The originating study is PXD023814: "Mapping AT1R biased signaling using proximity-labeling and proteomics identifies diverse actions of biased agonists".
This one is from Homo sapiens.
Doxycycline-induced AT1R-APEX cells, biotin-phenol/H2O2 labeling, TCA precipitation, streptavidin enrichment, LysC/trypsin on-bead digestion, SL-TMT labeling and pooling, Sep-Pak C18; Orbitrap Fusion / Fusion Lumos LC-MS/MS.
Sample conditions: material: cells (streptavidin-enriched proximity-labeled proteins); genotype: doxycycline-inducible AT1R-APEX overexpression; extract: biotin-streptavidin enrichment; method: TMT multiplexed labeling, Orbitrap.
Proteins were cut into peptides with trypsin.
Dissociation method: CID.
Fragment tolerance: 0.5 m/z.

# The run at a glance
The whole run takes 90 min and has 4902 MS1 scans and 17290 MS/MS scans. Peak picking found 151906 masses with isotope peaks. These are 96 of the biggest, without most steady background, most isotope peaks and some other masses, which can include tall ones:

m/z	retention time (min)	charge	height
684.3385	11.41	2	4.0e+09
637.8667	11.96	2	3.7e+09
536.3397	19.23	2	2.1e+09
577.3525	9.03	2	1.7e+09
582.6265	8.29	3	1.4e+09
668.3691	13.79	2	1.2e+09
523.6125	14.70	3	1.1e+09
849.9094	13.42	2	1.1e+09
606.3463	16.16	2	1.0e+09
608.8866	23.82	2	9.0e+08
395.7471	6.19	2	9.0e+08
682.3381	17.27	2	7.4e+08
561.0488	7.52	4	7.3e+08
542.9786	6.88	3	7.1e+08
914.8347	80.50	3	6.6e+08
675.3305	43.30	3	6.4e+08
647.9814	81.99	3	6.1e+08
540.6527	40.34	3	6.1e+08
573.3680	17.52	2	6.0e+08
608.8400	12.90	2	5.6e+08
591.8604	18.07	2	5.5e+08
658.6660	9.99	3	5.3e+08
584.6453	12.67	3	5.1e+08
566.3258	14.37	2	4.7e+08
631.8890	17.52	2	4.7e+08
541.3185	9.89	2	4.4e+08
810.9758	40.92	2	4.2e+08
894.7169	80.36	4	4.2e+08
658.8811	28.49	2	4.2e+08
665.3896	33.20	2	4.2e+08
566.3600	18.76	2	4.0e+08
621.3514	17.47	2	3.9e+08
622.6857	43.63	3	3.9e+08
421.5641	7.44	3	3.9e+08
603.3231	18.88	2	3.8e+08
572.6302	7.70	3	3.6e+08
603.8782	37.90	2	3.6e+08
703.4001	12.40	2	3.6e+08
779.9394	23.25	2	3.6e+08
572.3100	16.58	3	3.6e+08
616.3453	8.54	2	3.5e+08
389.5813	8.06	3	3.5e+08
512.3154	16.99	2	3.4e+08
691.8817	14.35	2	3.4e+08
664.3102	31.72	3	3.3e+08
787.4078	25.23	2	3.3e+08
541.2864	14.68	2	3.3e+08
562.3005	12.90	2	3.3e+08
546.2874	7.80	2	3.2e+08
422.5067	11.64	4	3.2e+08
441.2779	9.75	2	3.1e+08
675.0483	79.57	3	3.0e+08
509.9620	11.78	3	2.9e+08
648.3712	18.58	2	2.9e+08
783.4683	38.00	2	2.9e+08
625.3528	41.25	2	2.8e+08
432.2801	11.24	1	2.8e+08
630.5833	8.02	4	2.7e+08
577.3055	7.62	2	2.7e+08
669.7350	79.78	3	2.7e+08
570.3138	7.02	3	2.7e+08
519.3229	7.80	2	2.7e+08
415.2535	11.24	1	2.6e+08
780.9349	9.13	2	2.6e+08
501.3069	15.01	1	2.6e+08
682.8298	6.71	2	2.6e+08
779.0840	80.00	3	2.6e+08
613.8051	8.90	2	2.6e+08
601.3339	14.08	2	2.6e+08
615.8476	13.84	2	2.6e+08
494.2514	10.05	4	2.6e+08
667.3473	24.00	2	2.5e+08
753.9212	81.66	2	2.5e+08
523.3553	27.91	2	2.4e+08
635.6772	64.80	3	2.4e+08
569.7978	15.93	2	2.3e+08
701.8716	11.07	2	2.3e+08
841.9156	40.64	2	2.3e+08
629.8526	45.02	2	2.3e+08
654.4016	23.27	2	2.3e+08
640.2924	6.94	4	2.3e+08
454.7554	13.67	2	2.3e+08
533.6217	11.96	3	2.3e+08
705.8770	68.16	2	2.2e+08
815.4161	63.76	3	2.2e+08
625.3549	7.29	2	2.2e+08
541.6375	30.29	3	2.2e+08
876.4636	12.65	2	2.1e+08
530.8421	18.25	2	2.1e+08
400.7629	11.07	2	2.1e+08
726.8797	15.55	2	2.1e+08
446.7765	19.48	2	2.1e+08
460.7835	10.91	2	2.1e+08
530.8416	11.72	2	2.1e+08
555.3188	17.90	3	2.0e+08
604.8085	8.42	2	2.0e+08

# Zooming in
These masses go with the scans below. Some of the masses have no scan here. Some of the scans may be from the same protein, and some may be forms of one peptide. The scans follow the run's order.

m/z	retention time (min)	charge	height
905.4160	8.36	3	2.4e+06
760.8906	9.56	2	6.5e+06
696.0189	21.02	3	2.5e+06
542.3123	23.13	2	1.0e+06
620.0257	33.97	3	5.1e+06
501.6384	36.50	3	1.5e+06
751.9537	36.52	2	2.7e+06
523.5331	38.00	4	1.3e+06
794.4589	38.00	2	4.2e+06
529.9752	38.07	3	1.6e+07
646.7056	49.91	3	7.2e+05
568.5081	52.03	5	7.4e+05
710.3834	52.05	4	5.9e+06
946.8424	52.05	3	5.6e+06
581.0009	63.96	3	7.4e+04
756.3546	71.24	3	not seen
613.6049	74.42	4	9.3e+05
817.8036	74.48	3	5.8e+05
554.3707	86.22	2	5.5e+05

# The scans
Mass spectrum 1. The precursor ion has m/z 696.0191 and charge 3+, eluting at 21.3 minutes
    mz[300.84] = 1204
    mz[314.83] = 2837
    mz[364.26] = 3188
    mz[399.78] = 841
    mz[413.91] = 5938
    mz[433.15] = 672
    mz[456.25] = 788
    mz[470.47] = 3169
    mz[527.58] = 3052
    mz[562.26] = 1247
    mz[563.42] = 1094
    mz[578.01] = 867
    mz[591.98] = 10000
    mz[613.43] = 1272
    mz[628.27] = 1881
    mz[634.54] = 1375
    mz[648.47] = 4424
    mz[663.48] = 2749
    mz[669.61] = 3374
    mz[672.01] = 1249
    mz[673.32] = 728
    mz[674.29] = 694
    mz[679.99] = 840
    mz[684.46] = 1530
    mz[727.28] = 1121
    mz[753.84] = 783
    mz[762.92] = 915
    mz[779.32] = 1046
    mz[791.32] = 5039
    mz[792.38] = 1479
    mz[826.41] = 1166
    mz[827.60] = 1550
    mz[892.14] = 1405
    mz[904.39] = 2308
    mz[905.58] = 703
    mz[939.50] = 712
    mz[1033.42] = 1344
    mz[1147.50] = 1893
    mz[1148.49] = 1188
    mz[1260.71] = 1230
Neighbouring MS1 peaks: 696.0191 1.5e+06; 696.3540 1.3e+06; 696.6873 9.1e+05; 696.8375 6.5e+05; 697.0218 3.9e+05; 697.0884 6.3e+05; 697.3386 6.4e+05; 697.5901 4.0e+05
Ions assigned: 314.83 [b3++] | 364.26 [b4++] | 413.91 [b5++] | 433.15 [y3] | 470.47 [b6++] | 527.58 [b7++] | 562.26 [y4] | 591.98 [b8++] | 628.27 [b3] | 648.47 [b9++] | 673.32 [y5-NH3] | 727.28 [b4] | 753.84 [b11-H2O++] | 762.92 [b11++] | 791.32 [y6] | 792.38 [y6 13C] | 826.41 [b5] | 827.60 [b12++] | 892.14 [b13++] | 904.39 [y7] | 905.58 [y7 13C] | 939.50 [b6] | 1033.42 [y8] | 1147.50 [y9] | 1148.49 [y9 13C] | 1260.71 [y10]
Hits:
1. [TMT6plex]-C[Carbamidomethyl]THVVINEITQEEER - 0.99

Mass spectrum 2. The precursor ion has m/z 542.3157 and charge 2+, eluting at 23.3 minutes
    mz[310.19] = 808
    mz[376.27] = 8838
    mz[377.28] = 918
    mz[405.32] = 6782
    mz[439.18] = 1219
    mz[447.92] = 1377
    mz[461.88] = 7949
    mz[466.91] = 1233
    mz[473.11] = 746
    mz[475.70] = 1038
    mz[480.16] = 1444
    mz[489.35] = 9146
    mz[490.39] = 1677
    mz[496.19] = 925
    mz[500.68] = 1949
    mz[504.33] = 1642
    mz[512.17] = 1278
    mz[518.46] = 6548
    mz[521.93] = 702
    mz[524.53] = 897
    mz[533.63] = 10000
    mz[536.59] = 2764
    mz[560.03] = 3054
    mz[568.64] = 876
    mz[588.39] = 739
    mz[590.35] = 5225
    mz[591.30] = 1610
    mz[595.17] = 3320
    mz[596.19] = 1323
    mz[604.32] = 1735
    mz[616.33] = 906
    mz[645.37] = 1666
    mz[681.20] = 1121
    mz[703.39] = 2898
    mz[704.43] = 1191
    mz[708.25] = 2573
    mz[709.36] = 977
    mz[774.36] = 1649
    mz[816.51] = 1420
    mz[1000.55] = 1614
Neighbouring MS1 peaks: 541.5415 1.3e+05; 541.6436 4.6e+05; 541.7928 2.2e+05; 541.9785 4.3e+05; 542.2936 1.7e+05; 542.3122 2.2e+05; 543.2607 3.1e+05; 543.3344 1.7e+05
Ions assigned: 376.27 [y1] | 377.28 [y1 13C] | 473.11 [y7++] | 480.16 [b5] | 533.63 [p-H2O++] | 604.32 [y3] | 703.39 [y4] | 704.43 [y4 13C] | 708.25 [b7] | 709.36 [b7 13C]
Hits:
1. [Acetyl]-PGSPVEVK[TMT6plex] - 0.75

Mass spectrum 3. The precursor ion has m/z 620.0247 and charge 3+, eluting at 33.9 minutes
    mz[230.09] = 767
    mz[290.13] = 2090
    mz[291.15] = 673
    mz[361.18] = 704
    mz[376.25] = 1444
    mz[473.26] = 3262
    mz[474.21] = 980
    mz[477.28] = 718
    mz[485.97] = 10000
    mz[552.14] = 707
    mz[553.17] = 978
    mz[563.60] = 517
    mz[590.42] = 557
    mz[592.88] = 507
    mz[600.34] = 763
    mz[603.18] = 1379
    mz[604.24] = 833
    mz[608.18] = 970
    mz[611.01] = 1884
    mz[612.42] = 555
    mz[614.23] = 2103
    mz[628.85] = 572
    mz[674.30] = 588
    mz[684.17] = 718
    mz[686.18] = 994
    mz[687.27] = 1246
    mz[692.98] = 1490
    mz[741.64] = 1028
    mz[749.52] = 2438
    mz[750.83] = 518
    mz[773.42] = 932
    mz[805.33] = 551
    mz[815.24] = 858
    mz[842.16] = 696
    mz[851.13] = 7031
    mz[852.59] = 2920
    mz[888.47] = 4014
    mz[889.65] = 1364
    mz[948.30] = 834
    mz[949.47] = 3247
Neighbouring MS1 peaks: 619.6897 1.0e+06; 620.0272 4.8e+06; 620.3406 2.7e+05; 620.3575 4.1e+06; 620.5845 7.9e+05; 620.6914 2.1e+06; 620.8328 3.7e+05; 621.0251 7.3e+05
Ions assigned: 361.18 [b1] | 376.25 [y1] | 473.26 [y2] | 485.97 [y6++] | 592.88 [y8++] | 603.18 [b3] | 612.42 [y3-NH3] | 614.23 [p-H2O+++] | 628.85 [y9++] | 674.30 [b4] | 692.98 [y10++] | 749.52 [y11++] | 773.42 [b5] | 888.47 [b6] | 889.65 [b6 13C]
Hits:
1. [TMT6plex]-MIEAVDNNLRPK[TMT6plex] - 0.99

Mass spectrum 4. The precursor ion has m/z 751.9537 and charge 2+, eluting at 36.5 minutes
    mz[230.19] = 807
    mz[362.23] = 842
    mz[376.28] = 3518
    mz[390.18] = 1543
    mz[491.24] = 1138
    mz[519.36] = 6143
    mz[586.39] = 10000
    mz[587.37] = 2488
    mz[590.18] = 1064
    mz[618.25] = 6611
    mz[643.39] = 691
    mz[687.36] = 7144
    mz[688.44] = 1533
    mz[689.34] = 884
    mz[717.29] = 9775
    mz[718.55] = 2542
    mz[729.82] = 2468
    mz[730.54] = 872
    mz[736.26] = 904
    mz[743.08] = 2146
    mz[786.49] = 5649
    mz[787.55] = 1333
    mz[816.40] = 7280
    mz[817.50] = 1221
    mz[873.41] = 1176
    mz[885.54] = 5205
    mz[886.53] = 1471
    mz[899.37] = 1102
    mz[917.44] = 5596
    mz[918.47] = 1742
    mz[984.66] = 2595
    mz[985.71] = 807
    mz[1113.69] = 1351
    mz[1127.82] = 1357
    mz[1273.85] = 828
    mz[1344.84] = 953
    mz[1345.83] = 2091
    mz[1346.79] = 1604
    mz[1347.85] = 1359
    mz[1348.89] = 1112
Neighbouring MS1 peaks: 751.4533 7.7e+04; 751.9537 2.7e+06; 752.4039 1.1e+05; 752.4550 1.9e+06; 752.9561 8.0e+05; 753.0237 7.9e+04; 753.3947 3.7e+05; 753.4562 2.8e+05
Ions assigned: 362.23 [a1] | 376.28 [y1] | 390.18 [b1] | 491.24 [a2] | 519.36 [b2] | 586.39 [y3] | 587.37 [y3 13C] | 590.18 [a3] | 618.25 [b3] | 687.36 [y4] | 688.44 [y4 13C] | 717.29 [b4] | 743.08 [p-H2O++] | 786.49 [y5] | 787.55 [y5 13C] | 816.40 [b5] | 817.50 [b5 13C] | 885.54 [y6] | 886.53 [y6 13C] | 899.37 [b6-H2O] | 917.44 [b6] | 918.47 [b6 13C] | 984.66 [y7] | 985.71 [y7 13C] | 1113.69 [y8]
Hits:
1. [TMT6plex]-C[Carbamidomethyl]EVVVTPLK[TMT6plex] - 0.99

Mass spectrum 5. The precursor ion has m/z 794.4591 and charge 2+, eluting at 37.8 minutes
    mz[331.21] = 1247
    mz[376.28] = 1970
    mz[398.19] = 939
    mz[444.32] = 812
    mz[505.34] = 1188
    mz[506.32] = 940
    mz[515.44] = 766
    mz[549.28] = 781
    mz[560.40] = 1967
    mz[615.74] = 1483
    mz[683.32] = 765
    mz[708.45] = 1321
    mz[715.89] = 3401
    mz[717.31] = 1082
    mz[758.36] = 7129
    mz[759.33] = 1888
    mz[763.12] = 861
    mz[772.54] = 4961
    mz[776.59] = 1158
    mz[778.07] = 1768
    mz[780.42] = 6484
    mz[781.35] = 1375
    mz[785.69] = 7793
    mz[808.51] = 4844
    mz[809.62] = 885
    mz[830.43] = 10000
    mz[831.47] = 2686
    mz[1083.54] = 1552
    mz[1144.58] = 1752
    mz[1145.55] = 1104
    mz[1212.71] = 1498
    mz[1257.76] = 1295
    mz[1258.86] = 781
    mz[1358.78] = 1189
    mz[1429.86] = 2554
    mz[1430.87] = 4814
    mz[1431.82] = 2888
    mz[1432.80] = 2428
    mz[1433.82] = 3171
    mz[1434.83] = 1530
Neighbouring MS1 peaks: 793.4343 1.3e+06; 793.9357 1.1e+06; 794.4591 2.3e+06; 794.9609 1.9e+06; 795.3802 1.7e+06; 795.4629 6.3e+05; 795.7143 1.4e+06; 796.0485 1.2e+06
Ions assigned: 331.21 [b1] | 376.28 [y1] | 444.32 [b2] | 515.44 [b3] | 780.42 [b5] | 781.35 [b5 13C] | 785.69 [p-H2O++] | 808.51 [y5] | 809.62 [y5 13C] | 1144.58 [y8] | 1145.55 [y8 13C] | 1212.71 [b9] | 1257.76 [y9] | 1258.86 [y9 13C]
Hits:
1. [TMT6plex]-TIAQDYGVLK[TMT6plex] plus a sodium ion in place of a proton (+21.982 Da), site not determined - 0.90

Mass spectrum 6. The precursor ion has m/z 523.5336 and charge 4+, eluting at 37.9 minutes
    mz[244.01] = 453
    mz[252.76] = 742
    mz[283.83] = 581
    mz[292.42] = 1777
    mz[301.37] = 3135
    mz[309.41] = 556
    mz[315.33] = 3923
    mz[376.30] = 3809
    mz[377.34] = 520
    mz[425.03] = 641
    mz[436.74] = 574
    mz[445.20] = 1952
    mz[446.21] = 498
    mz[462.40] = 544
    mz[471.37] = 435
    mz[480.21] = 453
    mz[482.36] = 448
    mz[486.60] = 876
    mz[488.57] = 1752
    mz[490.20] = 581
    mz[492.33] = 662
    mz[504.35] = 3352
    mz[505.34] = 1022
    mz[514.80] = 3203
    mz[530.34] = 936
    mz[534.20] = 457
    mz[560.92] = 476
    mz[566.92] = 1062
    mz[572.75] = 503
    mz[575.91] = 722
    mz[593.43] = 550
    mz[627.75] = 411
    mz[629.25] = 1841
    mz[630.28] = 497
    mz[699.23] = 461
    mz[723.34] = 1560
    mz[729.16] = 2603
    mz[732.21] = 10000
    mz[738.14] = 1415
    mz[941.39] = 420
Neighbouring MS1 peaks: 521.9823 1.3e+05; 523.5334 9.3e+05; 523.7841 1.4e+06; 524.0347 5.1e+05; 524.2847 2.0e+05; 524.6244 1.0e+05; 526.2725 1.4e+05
Ions assigned: 252.76 [y2++] | 315.33 [b4++] | 376.30 [y1] | 377.34 [y1 13C] | 445.20 [b2] | 446.21 [b2 13C] | 471.37 [b7++] | 504.35 [y2] | 505.34 [y2 13C] | 566.92 [y8-H2O++] | 575.91 [y8++] | 593.43 [b9++] | 627.75 [b10-H2O++] | 629.25 [b4] | 630.28 [b4 13C] | 723.34 [y11-NH3++ or y11-H2O++] | 732.21 [y4 or y11++] | 738.14 [b12++] | 941.39 [b7]
Hits:
1. [TMT6plex]-TNPSPTNPFSSDLQK[TMT6plex] - 0.99

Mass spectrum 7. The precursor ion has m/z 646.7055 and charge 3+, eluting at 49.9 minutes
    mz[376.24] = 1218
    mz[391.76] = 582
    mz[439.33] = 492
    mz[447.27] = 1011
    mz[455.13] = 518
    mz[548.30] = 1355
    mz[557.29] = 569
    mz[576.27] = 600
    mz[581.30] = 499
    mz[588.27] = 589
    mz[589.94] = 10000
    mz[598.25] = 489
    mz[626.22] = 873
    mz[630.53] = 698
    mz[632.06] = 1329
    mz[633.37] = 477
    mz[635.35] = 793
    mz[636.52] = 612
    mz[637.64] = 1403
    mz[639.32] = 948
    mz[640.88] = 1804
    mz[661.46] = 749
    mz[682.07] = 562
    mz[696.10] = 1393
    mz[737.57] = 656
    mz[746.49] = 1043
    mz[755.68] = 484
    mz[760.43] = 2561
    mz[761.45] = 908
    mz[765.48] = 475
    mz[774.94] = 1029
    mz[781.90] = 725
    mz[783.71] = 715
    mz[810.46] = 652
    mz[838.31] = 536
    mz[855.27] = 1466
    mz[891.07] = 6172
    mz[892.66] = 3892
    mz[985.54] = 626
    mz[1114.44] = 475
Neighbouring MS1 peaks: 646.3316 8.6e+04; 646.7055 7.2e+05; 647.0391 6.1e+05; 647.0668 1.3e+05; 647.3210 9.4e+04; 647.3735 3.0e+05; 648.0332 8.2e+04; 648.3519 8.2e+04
Ions assigned: 376.24 [y1] | 447.27 [y2] | 548.30 [y3] | 557.29 [b3] | 589.94 [b9++] | 598.25 [y9++] | 639.32 [b10++ or b4-NH3] | 640.88 [p-H2O+++] | 661.46 [y4] | 696.10 [b11++] | 746.49 [b12++ or y12-H2O++] | 755.68 [y12++] | 760.43 [y5] | 761.45 [y5 13C] | 781.90 [b13++] | 810.46 [y13-H2O++]
Hits:
1. [TMT6plex]-AQQVSQGLDVLTAK[TMT6plex] with a sodium ion in place of a proton (+21.982 Da); the site is not settled - 0.90

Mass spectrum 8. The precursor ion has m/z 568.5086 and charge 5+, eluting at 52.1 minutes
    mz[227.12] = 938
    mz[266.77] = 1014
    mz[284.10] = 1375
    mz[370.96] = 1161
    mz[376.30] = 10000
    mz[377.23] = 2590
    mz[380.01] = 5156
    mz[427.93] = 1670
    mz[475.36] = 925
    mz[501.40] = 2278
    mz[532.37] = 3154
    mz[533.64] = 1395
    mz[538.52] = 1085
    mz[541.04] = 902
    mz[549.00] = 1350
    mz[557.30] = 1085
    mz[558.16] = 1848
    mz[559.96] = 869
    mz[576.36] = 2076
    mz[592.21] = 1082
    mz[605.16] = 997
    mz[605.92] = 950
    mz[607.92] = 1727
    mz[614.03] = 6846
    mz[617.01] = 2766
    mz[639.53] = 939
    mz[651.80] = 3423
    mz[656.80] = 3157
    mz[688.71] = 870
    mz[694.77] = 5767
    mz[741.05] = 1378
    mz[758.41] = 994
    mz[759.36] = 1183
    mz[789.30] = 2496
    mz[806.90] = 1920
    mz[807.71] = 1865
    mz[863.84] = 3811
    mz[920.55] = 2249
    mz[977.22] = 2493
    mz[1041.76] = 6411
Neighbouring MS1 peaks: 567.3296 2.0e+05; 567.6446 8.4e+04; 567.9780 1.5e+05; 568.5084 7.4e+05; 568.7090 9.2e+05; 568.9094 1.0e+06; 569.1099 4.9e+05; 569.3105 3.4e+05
Ions assigned: 266.77 [y3++] | 376.30 [y1] | 377.23 [y1 13C] | 380.01 [y5++] | 475.36 [y2] | 532.37 [y3] | 557.30 [a3 or y8++] | 656.80 [y15+++] | 694.77 [b10++] | 758.41 [y5] | 759.36 [b5] | 806.90 [b12++] | 863.84 [b13++]
Hits:
1. [TMT6plex]-EEPSSIEDRDPQILLEPEGVK[TMT6plex] - 0.90

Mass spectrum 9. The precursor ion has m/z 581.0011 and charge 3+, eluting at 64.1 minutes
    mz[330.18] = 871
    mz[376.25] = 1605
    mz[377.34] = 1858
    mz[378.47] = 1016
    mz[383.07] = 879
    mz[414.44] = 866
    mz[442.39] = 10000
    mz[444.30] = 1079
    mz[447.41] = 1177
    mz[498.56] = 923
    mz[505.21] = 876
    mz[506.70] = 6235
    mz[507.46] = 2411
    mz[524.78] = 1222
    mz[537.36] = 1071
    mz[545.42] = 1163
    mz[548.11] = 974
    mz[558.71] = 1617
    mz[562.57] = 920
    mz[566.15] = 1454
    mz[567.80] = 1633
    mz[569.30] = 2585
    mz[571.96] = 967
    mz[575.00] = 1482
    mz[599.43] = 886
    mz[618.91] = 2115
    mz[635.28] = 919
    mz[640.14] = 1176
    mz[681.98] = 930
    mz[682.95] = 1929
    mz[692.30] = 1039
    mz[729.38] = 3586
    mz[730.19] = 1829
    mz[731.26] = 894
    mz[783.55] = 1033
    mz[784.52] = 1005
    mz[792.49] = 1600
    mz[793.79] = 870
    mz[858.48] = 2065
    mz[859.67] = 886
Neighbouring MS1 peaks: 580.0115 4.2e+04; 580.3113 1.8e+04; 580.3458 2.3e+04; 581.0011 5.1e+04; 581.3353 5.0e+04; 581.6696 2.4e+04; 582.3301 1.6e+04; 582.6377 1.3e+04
Ions assigned: none
Hits: unknown

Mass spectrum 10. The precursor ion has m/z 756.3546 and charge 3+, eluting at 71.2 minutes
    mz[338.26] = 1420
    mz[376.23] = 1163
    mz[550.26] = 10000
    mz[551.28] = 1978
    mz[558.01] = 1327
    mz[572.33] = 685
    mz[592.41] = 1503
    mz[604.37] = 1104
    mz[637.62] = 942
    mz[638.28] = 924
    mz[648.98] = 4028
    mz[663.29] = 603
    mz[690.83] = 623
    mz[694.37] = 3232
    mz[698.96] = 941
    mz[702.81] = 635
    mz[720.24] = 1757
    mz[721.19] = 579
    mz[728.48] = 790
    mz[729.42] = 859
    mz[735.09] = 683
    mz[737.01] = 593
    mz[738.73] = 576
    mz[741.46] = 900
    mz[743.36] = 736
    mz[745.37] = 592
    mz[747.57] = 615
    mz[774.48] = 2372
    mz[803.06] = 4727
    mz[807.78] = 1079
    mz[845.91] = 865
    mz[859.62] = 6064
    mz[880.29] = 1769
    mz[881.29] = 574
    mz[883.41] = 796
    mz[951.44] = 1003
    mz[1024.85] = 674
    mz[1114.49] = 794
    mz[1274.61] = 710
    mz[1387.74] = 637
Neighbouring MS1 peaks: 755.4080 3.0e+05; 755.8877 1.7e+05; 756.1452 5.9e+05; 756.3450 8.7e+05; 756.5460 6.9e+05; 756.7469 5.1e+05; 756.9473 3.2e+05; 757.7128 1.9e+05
Ions assigned: 338.26 [y2] | 550.26 [y4] | 551.28 [y4 13C] | 558.01 [b7++] | 637.62 [b8++] | 663.29 [y5] | 694.37 [b9++] | 720.24 [y6] | 721.19 [y6 13C] | 774.48 [b10++] | 803.06 [b11++] | 859.62 [b12++] | 880.29 [y7] | 881.29 [y7 13C] | 951.44 [b6] | 1114.49 [b7] | 1274.61 [b8] | 1387.74 [b9]
Hits:
1. [TMT6plex]-ILGDC[Carbamidomethyl]YYC[Carbamidomethyl]IC[Carbamidomethyl]GLPDYR - 0.99

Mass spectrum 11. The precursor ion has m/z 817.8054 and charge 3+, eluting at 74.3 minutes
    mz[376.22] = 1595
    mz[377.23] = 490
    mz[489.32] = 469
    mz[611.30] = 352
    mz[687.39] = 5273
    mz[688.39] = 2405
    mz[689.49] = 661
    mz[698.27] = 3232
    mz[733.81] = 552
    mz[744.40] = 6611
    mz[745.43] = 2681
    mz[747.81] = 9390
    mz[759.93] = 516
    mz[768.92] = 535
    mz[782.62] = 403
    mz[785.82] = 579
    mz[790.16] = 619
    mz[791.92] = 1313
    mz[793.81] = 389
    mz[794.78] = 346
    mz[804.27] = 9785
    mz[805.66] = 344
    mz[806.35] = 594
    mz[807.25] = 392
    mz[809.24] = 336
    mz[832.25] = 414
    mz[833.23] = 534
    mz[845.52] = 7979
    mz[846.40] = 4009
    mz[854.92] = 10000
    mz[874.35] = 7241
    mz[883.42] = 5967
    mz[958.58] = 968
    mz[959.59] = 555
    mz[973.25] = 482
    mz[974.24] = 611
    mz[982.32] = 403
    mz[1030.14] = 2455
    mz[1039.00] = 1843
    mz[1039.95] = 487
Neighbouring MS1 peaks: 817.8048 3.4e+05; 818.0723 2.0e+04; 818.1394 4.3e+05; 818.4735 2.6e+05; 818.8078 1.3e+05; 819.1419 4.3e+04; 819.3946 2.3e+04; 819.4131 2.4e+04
Ions assigned: 376.22 [y1] | 377.23 [b1] | 489.32 [y2] | 611.30 [b3] | 687.39 [y4] | 688.39 [y4 13C] | 698.27 [b10++] | 744.40 [y5] | 745.43 [y5 13C] | 747.81 [b11++] | 804.27 [b12++] | 845.52 [y6] | 846.40 [y6 13C] | 854.92 [b13++] | 883.42 [b14++] | 958.58 [y7] | 959.59 [y7 13C] | 1039.00 [b17++]
Hits:
1. [TMT6plex]-FPHPIEISEDVITGPTIK[TMT6plex] - 0.90

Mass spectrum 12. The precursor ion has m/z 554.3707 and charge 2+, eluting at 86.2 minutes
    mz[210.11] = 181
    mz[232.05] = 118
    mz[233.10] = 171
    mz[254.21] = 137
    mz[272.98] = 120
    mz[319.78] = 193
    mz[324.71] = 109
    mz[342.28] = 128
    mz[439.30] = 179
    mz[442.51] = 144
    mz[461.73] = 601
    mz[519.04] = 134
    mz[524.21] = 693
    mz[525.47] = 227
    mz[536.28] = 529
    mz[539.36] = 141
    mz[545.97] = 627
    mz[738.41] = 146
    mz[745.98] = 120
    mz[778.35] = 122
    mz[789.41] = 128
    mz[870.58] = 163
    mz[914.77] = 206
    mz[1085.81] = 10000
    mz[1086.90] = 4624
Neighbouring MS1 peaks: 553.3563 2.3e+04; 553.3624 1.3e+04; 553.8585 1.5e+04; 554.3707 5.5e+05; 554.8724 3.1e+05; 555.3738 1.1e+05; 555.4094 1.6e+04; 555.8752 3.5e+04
Ions assigned: none
Hits: unassigned

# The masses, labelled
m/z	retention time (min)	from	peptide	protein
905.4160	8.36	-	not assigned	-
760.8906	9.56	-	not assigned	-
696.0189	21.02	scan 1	[TMT6plex]-C[Carbamidomethyl]THVVINEITQEEER	ANO6
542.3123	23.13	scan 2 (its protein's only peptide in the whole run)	[Acetyl]-PGSPVEVK[TMT6plex] (uncertain)	CBFA2T2, if the peptide is right (rests on one peptide)
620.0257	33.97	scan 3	[TMT6plex]-MIEAVDNNLRPK[TMT6plex]	ANO6
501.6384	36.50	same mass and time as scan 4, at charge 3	[TMT6plex]-C[Carbamidomethyl]EVVVTPLK[TMT6plex]	NCR3LG1
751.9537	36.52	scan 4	[TMT6plex]-C[Carbamidomethyl]EVVVTPLK[TMT6plex]	NCR3LG1
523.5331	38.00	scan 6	[TMT6plex]-TNPSPTNPFSSDLQK[TMT6plex]	NUMB
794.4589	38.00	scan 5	[TMT6plex]-TIAQDYGVLK[TMT6plex] and a sodium ion in place of a proton (+21.982 Da), position not fixed by the fragments	PRDX1
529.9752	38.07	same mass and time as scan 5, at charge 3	[TMT6plex]-TIAQDYGVLK[TMT6plex] with a sodium ion in place of a proton (+21.982 Da); the site is not settled	PRDX1
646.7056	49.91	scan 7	[TMT6plex]-AQQVSQGLDVLTAK[TMT6plex], carrying a sodium ion in place of a proton (+21.982 Da) at an undetermined site	VCL
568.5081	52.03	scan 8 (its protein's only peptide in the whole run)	[TMT6plex]-EEPSSIEDRDPQILLEPEGVK[TMT6plex]	FRS2 (rests on one peptide)
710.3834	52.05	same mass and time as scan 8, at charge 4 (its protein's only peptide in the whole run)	[TMT6plex]-EEPSSIEDRDPQILLEPEGVK[TMT6plex]	FRS2 (rests on one peptide)
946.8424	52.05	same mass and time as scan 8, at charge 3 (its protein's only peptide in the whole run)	[TMT6plex]-EEPSSIEDRDPQILLEPEGVK[TMT6plex]	FRS2 (rests on one peptide)
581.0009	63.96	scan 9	not assigned	-
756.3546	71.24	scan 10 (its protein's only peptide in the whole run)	[TMT6plex]-ILGDC[Carbamidomethyl]YYC[Carbamidomethyl]IC[Carbamidomethyl]GLPDYR	ADCY3 (rests on one peptide)
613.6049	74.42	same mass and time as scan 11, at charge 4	[TMT6plex]-FPHPIEISEDVITGPTIK[TMT6plex]	NCR3LG1
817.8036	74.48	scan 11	[TMT6plex]-FPHPIEISEDVITGPTIK[TMT6plex]	NCR3LG1
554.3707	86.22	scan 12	not assigned	-

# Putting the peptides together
- Scans 1 and 3: 2 peptides of Anoctamin-6 (ANO6, Q4KMQ2). These scans cover residues 426-440 and 897-908 of its 910 residues.
- Scans 4 and 11: 2 peptides of Natural cytotoxicity triggering receptor 3 ligand 1 (NCR3LG1, Q68D85). These scans cover residues 122-130 and 184-201 of its 454 residues.